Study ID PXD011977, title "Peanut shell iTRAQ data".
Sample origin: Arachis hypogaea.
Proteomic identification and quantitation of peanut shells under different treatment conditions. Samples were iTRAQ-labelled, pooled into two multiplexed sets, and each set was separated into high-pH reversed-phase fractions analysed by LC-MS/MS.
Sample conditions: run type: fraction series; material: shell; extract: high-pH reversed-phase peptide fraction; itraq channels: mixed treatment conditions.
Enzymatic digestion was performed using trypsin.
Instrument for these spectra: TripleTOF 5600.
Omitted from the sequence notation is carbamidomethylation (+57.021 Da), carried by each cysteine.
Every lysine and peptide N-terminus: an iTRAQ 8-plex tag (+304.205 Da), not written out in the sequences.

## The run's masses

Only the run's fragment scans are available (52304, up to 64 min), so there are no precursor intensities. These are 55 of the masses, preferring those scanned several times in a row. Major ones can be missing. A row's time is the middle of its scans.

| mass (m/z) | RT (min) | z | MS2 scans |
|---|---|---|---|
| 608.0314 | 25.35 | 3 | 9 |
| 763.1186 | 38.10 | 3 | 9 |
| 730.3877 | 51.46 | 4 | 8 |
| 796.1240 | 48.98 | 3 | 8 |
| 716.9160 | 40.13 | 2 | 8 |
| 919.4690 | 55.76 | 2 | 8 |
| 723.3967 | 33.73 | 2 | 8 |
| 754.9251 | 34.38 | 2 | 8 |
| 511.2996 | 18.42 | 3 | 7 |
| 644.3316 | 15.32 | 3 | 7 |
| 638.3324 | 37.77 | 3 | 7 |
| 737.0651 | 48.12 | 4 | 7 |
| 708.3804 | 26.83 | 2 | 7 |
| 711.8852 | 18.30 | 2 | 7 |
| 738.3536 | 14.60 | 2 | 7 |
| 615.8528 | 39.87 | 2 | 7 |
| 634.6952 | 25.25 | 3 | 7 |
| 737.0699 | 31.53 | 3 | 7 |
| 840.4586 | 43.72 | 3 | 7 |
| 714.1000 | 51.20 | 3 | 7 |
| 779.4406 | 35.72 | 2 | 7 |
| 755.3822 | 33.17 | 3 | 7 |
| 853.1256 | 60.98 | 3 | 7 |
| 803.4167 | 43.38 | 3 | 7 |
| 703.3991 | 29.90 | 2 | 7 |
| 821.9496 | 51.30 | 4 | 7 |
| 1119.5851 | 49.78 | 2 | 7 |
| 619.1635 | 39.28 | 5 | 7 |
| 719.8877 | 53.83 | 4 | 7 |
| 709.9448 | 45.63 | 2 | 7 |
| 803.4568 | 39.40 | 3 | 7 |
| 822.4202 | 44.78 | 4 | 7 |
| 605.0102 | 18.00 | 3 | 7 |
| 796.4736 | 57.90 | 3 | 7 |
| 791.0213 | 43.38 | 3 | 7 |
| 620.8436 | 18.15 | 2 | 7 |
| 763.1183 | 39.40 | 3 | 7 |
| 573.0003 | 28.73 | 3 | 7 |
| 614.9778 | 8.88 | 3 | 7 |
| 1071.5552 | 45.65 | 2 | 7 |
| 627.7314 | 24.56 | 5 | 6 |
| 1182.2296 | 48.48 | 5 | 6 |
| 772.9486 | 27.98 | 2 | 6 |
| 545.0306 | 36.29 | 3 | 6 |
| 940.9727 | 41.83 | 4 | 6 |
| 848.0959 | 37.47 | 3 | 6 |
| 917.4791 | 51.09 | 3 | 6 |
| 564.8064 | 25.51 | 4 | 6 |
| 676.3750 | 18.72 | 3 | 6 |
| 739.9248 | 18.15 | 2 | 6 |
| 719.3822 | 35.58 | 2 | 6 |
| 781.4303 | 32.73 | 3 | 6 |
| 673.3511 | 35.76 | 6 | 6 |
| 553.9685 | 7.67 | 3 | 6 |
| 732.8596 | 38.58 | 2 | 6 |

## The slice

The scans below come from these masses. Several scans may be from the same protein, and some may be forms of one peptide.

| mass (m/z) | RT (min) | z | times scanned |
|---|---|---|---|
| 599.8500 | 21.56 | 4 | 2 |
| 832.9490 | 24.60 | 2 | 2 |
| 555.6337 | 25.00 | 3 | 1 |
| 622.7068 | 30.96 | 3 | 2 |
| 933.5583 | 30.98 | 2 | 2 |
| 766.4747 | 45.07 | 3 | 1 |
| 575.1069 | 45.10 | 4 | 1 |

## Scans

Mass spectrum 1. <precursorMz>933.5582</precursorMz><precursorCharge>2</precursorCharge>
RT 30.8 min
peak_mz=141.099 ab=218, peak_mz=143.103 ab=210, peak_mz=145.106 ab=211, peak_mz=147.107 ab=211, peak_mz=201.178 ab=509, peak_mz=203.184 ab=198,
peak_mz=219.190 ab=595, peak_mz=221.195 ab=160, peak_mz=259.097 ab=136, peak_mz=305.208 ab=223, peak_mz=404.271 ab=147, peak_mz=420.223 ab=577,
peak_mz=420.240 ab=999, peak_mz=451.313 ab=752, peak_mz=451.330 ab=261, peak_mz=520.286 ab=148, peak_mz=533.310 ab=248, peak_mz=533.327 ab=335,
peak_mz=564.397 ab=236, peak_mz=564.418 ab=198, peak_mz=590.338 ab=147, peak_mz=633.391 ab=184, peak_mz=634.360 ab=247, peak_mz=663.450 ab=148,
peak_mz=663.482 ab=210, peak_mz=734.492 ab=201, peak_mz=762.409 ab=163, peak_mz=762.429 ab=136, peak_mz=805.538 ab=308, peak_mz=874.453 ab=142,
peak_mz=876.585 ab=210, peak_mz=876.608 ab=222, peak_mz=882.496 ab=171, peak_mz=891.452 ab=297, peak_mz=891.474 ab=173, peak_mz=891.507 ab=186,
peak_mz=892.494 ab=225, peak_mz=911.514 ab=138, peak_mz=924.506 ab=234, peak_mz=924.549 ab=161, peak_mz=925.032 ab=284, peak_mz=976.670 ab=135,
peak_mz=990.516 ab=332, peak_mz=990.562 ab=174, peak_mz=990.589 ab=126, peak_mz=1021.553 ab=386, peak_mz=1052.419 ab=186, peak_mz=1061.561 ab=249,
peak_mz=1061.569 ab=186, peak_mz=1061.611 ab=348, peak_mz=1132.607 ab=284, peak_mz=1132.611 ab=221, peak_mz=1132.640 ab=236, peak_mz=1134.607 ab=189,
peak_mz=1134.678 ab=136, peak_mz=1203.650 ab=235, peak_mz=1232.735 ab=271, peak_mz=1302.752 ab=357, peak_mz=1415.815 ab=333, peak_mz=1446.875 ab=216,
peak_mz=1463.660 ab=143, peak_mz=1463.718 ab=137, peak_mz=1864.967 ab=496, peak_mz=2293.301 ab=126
Top candidate: DITQEVAAAVIK - firm
Protein: Malic enzyme (Ahy_A02g010012, A0A445EIS2)
Assignments: 420.240 -> b1, 451.313 -> y1, 533.327 -> b2, 564.397 -> y2, 634.360 -> b3, 663.482 -> y3, 762.429 -> b4, 805.538 -> y5, 874.453 -> b5-NH3, 876.585 -> y6, 891.474 -> b5, 924.549 -> prec-H2O(2+), 925.032 -> prec-NH3(2+), 1061.569 -> b7, 1132.611 -> b8, 1203.650 -> b9, 1232.735 -> y9, 1415.815 -> b11, 1446.875 -> y11

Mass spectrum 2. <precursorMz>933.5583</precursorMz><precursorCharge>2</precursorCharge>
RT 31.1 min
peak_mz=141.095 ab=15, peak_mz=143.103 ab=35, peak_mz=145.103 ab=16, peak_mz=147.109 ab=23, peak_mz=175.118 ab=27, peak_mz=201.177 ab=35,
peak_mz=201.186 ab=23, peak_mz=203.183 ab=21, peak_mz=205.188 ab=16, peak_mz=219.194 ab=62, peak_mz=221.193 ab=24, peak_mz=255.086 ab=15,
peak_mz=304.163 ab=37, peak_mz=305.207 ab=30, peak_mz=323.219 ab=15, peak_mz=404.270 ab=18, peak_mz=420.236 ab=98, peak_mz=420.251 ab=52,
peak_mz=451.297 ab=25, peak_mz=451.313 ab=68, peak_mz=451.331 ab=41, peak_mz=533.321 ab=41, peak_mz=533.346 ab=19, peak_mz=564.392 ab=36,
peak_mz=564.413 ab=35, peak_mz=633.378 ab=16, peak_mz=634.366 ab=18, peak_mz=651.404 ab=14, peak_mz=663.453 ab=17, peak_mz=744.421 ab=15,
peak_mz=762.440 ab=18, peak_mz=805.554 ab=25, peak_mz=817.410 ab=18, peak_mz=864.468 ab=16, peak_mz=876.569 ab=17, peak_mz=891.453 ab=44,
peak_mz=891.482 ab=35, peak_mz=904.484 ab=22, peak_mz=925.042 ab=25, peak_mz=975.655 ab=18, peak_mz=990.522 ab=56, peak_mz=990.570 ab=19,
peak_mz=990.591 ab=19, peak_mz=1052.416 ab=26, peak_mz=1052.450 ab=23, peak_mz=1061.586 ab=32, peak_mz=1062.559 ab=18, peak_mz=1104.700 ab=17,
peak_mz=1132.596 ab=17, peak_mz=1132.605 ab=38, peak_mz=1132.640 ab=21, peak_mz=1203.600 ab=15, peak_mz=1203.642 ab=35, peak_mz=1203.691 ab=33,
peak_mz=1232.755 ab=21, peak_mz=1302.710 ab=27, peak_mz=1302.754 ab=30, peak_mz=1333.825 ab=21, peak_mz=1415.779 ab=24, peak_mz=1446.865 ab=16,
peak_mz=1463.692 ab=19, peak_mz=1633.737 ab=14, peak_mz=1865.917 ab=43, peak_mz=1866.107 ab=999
Same precursor as scan 1 and at about the same time. Shared peaks include scan 1's b8, b9, y1, y2, y5, y6, y9 and y11.
Top candidate: DITQEVAAAVIK - firm
Protein: Malic enzyme (Ahy_A02g010012, A0A445EIS2)
Assignments: 420.236 -> b1, 451.313 -> y1, 533.321 -> b2, 564.392 -> y2, 634.366 -> b3, 663.453 -> y3, 744.421 -> b4-H2O, 762.440 -> b4, 805.554 -> y5, 876.569 -> y6, 891.482 -> b5, 925.042 -> prec-NH3(2+), 975.655 -> y7, 990.522 -> b6, 1061.586 -> b7, 1104.700 -> y8, 1132.605 -> b8, 1203.642 -> b9, 1232.755 -> y9, 1302.710 -> b10, 1333.825 -> y10, 1415.779 -> b11, 1446.865 -> y11, 1866.107 -> prec

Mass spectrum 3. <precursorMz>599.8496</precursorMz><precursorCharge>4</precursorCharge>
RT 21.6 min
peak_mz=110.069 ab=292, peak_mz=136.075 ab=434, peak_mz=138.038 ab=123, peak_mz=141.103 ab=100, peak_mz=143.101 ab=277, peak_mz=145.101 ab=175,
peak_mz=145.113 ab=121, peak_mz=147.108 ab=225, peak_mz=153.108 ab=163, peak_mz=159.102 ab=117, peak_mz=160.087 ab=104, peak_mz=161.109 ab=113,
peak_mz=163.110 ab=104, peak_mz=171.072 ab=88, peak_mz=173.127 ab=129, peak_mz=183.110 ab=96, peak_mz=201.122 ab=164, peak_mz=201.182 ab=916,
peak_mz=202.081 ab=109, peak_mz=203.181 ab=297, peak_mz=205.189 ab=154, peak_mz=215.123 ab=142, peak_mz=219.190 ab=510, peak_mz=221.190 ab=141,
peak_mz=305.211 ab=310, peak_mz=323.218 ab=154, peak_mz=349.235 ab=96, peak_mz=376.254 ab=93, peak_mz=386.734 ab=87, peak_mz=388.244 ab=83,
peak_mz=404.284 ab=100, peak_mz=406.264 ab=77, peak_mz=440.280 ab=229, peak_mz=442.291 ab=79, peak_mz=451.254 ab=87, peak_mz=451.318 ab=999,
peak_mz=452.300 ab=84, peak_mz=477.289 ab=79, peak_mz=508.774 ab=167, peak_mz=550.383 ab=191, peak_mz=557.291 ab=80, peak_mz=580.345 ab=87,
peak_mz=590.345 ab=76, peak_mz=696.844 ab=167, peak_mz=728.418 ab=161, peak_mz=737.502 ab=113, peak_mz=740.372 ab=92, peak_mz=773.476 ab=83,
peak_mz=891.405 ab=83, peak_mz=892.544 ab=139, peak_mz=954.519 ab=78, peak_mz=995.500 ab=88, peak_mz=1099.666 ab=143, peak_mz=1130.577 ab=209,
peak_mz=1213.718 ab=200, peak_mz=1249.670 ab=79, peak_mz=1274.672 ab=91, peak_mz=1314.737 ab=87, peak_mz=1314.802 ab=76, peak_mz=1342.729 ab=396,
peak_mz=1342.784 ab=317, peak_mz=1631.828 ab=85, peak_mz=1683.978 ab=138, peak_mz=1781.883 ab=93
Top candidate: KFSQNEIVEYVK - firm
Protein: Malic enzyme (Ahy_A02g010012, A0A445EIS2)
Assignments: 136.075 -> Y immonium, 305.211 -> whole tag, 451.318 -> y1, 550.383 -> y2, 728.418 -> b7(2+), 737.502 -> b1, 1099.666 -> b4, 1213.718 -> b5, 1342.784 -> b6, 1683.978 -> b9

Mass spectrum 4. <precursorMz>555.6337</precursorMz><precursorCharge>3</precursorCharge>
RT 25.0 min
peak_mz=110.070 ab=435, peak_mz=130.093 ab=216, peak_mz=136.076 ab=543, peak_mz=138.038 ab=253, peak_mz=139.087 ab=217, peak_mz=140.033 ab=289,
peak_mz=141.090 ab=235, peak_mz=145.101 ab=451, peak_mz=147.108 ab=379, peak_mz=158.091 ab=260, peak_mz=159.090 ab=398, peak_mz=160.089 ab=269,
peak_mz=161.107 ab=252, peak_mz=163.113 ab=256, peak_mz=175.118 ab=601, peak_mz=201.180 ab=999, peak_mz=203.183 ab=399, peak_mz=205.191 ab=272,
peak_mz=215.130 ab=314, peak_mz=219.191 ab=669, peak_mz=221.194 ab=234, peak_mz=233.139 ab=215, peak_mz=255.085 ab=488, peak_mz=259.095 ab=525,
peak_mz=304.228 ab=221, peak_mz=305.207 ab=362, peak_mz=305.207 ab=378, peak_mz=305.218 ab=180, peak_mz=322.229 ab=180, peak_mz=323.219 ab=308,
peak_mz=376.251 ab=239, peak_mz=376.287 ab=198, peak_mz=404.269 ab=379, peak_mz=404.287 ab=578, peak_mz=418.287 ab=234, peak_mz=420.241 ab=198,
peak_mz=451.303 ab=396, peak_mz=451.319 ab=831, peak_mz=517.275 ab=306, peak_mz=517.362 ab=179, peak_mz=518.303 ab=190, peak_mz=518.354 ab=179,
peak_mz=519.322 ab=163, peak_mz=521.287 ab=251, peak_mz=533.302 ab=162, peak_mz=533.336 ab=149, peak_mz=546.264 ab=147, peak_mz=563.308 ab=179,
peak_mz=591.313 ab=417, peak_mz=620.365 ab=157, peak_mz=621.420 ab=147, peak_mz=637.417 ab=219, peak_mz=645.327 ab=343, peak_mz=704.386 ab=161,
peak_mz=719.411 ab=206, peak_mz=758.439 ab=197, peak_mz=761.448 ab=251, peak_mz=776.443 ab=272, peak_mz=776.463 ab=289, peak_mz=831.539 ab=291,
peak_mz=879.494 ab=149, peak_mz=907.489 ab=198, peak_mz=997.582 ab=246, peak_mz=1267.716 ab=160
Top candidate: VISDGMLQAAAER - firm
Protein: Malic enzyme (Ahy_A02g010012, A0A445EIS2)
Assignments: 158.091 -> y1-NH3, 175.118 -> y1, 376.287 -> a1, 404.287 -> b1, 517.275 -> y5, 517.362 -> b2, 645.327 -> y6, 719.411 -> b4, 758.439 -> b5-H2O, 776.443 -> b5, 879.494 -> a6, 907.489 -> b6

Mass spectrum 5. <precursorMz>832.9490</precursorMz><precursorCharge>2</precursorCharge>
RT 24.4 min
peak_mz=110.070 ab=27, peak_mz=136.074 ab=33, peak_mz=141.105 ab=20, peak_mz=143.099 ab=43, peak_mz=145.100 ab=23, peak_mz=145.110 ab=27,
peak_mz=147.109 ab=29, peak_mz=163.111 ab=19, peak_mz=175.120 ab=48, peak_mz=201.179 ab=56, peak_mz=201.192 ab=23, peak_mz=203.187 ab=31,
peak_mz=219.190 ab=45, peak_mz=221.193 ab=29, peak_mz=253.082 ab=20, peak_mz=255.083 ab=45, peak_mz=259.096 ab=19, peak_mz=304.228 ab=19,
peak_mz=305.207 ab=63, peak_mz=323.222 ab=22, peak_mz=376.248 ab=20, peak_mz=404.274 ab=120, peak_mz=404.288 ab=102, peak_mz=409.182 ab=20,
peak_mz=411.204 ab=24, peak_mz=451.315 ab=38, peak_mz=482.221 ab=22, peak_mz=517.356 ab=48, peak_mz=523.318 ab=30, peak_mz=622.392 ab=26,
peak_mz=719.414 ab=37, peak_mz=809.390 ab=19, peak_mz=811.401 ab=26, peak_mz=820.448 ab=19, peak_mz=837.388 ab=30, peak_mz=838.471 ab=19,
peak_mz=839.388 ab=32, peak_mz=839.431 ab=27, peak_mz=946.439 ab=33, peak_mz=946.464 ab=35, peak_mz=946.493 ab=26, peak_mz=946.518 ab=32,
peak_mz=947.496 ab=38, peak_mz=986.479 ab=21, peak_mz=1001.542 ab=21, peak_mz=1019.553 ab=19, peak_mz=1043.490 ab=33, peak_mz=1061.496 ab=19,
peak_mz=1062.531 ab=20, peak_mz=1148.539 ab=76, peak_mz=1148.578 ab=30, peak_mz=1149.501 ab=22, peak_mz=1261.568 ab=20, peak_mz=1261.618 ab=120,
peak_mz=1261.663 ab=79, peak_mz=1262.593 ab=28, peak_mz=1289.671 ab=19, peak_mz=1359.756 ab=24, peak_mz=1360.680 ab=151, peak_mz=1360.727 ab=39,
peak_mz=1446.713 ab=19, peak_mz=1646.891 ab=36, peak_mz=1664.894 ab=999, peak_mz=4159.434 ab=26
The same neutral mass as scan 4, in a different charge state. The peaks in common include that scan's b1, b2, b4 and y1.
Top candidate: VISDGMLQAAAER - good
Protein: Malic enzyme (Ahy_A02g010012, A0A445EIS2)
Assignments: 175.120 -> y1, 404.288 -> b1, 517.356 -> b2, 719.414 -> b4, 946.464 -> y9, 1043.490 -> y10-H2O, 1061.496 -> y10, 1148.539 -> y11, 1261.618 -> y12, 1664.894 -> prec

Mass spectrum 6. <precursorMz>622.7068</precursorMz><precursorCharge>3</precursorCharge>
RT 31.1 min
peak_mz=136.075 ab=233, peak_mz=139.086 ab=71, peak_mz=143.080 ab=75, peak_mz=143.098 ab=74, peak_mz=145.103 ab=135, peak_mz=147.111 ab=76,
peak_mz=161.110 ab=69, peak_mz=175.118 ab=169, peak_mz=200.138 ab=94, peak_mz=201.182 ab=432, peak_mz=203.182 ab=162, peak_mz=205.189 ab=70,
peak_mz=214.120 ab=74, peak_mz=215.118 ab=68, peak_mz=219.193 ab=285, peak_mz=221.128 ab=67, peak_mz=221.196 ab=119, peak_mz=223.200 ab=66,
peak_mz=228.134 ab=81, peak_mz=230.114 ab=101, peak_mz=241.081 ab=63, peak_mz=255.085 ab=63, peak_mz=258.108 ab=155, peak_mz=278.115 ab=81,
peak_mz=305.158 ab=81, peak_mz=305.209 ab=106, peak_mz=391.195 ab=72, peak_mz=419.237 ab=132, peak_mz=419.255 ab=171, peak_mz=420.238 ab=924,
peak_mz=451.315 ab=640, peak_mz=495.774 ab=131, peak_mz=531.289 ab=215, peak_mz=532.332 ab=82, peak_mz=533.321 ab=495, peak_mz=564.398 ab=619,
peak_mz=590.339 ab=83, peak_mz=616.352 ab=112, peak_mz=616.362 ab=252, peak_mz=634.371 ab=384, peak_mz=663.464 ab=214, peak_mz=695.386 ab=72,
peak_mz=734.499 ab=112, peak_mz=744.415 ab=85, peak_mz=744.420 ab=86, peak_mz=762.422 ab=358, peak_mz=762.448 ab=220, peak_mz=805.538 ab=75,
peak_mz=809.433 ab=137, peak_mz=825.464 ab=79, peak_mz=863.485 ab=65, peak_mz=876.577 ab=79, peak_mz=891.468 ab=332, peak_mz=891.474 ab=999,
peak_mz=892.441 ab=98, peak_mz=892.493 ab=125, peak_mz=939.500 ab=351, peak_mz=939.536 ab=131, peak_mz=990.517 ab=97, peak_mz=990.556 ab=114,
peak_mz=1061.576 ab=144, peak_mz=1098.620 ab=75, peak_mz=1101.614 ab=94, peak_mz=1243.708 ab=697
Same neutral mass as scan 1, at another charge and at about the same time. Shared peaks include scan 1's b3, b4, b5, b7, y1, y2, y5 and y6.
Top candidate: DITQEVAAAVIK - firm
Protein: Malic enzyme (Ahy_A02g010012, A0A445EIS2)
Assignments: 143.080 -> int(AA), 230.114 -> int(TQ), 258.108 -> int(QE), 305.209 -> whole tag, 420.238 -> b1, 451.315 -> y1, 533.321 -> b2, 564.398 -> y2, 616.362 -> b3-H2O, 634.371 -> b3, 663.464 -> y3, 734.499 -> y4, 744.420 -> b4-H2O, 762.422 -> b4, 805.538 -> y5, 876.577 -> y6, 891.474 -> b5, 990.556 -> b6, 1061.576 -> b7

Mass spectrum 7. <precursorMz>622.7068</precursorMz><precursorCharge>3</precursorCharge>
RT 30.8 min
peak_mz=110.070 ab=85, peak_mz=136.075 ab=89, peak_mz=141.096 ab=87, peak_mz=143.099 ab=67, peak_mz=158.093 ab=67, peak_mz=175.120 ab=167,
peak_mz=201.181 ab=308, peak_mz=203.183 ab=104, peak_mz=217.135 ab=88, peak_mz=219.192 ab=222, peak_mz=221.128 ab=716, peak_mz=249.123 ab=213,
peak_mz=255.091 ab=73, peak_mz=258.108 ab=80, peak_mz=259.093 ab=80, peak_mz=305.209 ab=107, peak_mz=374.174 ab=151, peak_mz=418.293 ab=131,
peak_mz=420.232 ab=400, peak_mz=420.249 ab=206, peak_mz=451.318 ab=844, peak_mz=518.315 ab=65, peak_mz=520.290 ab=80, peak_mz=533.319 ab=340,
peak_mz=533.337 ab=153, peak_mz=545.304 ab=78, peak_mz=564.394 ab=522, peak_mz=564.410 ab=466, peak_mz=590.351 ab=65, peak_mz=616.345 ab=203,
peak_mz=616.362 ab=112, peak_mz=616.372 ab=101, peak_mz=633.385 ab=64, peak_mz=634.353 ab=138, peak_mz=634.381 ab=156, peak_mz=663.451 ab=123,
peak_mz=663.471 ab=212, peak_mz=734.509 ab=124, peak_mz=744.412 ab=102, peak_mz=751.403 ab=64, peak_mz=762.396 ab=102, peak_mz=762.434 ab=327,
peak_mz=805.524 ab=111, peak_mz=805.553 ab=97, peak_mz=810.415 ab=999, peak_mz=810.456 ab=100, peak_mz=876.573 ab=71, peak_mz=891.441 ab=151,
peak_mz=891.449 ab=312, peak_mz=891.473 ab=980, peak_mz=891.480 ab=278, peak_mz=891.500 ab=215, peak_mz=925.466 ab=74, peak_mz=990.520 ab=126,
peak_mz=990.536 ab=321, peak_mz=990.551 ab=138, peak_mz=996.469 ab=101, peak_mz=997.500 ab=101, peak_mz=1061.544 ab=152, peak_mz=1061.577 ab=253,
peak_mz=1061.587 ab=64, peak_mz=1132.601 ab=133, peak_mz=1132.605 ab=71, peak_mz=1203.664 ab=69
The same precursor as scan 6 and at about the same time. The peaks in common include scan 6's b6, b7, y1, y2, y3, y4, y5 and y6.
Top candidate: DITQEVAAAVIK - firm
Protein: Malic enzyme (Ahy_A02g010012, A0A445EIS2)
Assignments: 420.232 -> b1, 451.318 -> y1, 533.319 -> b2, 564.410 -> y2, 616.362 -> b3-H2O, 634.381 -> b3, 663.471 -> y3, 734.509 -> y4, 744.412 -> b4-H2O, 762.434 -> b4, 805.553 -> y5, 876.573 -> y6, 891.473 -> b5, 990.536 -> b6, 1061.577 -> b7, 1132.605 -> b8, 1203.664 -> b9

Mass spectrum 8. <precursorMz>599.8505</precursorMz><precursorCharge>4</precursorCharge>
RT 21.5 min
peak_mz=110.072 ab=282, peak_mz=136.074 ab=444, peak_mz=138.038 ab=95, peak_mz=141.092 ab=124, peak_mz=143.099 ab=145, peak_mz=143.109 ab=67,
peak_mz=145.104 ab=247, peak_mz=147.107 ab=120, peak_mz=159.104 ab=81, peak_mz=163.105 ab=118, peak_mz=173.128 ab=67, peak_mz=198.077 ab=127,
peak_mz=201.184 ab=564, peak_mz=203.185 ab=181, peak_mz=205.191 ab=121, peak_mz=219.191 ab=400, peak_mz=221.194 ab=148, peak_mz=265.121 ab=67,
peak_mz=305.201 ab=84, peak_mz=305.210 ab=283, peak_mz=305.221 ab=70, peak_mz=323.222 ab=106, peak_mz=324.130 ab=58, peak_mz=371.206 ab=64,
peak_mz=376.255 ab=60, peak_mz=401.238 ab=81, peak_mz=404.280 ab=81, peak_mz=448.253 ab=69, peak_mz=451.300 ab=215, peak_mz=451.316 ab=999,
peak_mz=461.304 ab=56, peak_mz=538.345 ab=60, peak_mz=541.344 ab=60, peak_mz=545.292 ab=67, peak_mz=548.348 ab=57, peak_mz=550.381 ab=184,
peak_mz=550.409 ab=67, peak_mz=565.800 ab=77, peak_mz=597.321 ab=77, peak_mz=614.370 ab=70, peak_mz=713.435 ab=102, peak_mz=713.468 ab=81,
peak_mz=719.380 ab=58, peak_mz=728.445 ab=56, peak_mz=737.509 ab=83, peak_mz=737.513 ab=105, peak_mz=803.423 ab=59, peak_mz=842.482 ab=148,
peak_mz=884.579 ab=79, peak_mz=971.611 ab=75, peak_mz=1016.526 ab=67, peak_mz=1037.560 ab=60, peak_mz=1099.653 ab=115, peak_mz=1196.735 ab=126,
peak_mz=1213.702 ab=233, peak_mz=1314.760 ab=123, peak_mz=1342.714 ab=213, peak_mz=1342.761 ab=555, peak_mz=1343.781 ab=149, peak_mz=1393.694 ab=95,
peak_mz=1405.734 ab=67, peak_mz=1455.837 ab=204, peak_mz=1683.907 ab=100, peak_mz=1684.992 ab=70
The same precursor as scan 3 and at about the same time. Shared peaks include that scan's b1, b4, b5, b6, y1 and y2.
Top candidate: KFSQNEIVEYVK - firm
Protein: Malic enzyme (Ahy_A02g010012, A0A445EIS2)
Assignments: 136.074 -> Y immonium, 305.210 -> whole tag, 451.316 -> y1, 541.344 -> b4-H2O(2+), 550.381 -> y2, 737.513 -> b1, 842.482 -> y4, 884.579 -> b2, 971.611 -> b3, 1099.653 -> b4, 1213.702 -> b5, 1314.760 -> a6, 1342.761 -> b6, 1455.837 -> b7

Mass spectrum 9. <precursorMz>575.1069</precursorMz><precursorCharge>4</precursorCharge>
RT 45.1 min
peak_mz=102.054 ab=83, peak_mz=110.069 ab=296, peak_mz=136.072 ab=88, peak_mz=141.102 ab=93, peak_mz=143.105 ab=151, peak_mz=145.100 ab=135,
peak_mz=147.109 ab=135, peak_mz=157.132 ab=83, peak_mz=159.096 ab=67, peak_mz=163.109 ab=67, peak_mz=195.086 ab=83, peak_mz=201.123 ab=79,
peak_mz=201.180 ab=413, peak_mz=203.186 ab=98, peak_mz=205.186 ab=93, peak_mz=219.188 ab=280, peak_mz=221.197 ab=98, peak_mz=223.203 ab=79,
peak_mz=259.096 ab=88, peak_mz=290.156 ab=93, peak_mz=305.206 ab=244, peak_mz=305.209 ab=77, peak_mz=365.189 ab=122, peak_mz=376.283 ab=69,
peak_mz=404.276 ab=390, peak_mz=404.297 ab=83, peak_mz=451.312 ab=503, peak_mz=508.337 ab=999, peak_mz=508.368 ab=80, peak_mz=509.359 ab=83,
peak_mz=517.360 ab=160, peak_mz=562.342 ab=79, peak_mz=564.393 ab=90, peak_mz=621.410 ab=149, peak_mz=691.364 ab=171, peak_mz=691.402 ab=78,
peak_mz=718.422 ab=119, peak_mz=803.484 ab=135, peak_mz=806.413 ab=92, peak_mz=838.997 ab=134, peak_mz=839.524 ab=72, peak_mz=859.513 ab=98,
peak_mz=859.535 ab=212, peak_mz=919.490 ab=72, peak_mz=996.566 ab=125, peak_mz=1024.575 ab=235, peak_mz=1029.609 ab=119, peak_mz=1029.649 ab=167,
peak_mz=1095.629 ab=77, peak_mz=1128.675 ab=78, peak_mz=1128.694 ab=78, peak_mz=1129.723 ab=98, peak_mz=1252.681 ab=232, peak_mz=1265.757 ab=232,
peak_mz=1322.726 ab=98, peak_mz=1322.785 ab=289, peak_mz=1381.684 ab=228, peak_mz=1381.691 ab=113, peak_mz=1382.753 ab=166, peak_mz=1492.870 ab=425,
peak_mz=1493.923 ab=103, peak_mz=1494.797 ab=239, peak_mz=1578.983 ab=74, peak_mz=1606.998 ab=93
Top candidate: VLGLGDLGVHGIGIAIGK - firm
Protein: Malic enzyme (Ahy_A02g010012, A0A445EIS2)
Assignments: 110.069 -> H immonium, 305.209 -> whole tag, 365.189 -> int(HGIG), 376.283 -> a1, 404.276 -> b1, 451.312 -> y1, 508.337 -> y2, 517.360 -> b2, 621.410 -> y3, 718.422 -> b12(2+), 803.484 -> b14(2+), 838.997 -> b15(2+), 859.513 -> b6, 1029.609 -> b8, 1128.694 -> b9, 1265.757 -> b10, 1322.785 -> b11, 1492.870 -> b13

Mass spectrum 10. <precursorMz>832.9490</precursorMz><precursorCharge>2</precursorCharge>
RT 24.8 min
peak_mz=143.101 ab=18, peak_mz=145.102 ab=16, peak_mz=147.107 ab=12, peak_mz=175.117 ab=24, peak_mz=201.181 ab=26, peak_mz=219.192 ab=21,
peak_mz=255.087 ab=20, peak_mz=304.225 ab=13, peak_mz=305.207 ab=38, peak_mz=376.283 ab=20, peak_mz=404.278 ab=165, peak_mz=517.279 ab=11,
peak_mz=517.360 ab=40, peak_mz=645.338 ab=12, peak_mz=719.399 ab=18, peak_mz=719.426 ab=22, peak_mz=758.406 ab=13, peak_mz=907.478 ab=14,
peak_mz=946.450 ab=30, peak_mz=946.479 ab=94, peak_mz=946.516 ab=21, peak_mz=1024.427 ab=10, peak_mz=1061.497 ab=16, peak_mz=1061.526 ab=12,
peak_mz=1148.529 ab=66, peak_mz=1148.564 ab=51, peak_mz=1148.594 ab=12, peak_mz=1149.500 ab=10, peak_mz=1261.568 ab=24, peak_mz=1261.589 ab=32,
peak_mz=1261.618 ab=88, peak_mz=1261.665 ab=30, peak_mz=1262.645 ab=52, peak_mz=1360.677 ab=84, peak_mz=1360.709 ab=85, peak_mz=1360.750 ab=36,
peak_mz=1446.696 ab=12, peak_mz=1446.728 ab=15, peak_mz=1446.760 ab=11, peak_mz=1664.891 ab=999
Same precursor as scan 5 and at about the same time. The peaks in common include scan 5's b1, b2, b4, y1, y9, y10, y11 and y12.
Top candidate: VISDGMLQAAAER - firm
Protein: Malic enzyme (Ahy_A02g010012, A0A445EIS2)
Assignments: 175.117 -> y1, 376.283 -> a1, 404.278 -> b1, 517.279 -> y5, 517.360 -> b2, 645.338 -> y6, 719.426 -> b4, 758.406 -> y7, 907.478 -> b6, 946.479 -> y9, 1061.497 -> y10, 1148.529 -> y11, 1261.618 -> y12, 1664.891 -> prec

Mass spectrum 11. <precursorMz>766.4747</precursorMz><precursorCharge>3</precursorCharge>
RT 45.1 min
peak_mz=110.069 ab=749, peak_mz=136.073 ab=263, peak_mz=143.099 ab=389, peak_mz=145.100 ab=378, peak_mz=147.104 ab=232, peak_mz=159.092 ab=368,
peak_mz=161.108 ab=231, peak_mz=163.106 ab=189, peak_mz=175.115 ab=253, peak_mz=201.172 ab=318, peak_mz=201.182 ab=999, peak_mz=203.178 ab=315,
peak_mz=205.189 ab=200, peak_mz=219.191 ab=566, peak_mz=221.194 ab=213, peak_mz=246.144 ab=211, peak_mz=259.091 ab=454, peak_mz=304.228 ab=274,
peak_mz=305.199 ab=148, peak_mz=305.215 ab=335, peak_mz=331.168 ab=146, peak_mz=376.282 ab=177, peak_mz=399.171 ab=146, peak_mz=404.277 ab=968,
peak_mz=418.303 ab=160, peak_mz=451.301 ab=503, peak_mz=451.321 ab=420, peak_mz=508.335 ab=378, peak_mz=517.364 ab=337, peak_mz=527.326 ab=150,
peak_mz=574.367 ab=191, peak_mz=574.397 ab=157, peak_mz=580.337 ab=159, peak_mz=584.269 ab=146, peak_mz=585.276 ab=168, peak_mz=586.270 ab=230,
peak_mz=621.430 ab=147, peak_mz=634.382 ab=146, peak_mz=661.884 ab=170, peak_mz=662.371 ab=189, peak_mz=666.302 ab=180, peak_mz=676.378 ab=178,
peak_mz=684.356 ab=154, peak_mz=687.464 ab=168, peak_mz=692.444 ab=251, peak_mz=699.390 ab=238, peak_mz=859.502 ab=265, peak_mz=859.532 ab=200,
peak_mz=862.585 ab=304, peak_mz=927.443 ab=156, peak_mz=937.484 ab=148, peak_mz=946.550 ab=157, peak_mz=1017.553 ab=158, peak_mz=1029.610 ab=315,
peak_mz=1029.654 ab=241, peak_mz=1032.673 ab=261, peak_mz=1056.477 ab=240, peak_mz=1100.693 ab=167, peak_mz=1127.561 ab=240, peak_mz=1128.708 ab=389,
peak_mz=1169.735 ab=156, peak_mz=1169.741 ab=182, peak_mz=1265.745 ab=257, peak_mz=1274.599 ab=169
Same neutral mass as scan 9, at another charge and at about the same time. The peaks in common include that scan's b1, b2, b6, b8, b9, b10, y1 and y2.
Top candidate: VLGLGDLGVHGIGIAIGK - firm
Protein: Malic enzyme (Ahy_A02g010012, A0A445EIS2)
Assignments: 110.069 -> H immonium, 305.215 -> whole tag, 376.282 -> a1, 404.277 -> b1, 451.321 -> y1, 508.335 -> y2, 517.364 -> b2, 574.397 -> b3, 621.430 -> y3, 661.884 -> b11(2+), 687.464 -> b4, 859.532 -> b6, 1029.610 -> b8, 1032.673 -> y8, 1100.693 -> a9, 1128.708 -> b9, 1169.735 -> y9, 1265.745 -> b10

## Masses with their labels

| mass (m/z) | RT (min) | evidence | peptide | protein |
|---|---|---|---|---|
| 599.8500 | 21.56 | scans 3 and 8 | KFSQNEIVEYVK | Malic enzyme (A0A445EIS2) |
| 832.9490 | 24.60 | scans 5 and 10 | VISDGMLQAAAER | Malic enzyme (A0A445EIS2) |
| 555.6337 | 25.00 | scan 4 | VISDGMLQAAAER | Malic enzyme (A0A445EIS2) |
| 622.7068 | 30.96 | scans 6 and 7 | DITQEVAAAVIK | Malic enzyme (A0A445EIS2) |
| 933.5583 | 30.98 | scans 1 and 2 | DITQEVAAAVIK | Malic enzyme (A0A445EIS2) |
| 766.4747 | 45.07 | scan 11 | VLGLGDLGVHGIGIAIGK | Malic enzyme (A0A445EIS2) |
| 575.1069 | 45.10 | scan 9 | VLGLGDLGVHGIGIAIGK | Malic enzyme (A0A445EIS2) |

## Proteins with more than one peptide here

- Scans 1, 2, 3, 4, 5, 6, 7, 8, 9, 10 and 11: 4 peptides of Malic enzyme (Ahy_A02g010012, A0A445EIS2). These scans cover residues 196-213, 527-539, 563-574 and 595-606 of its 622 residues.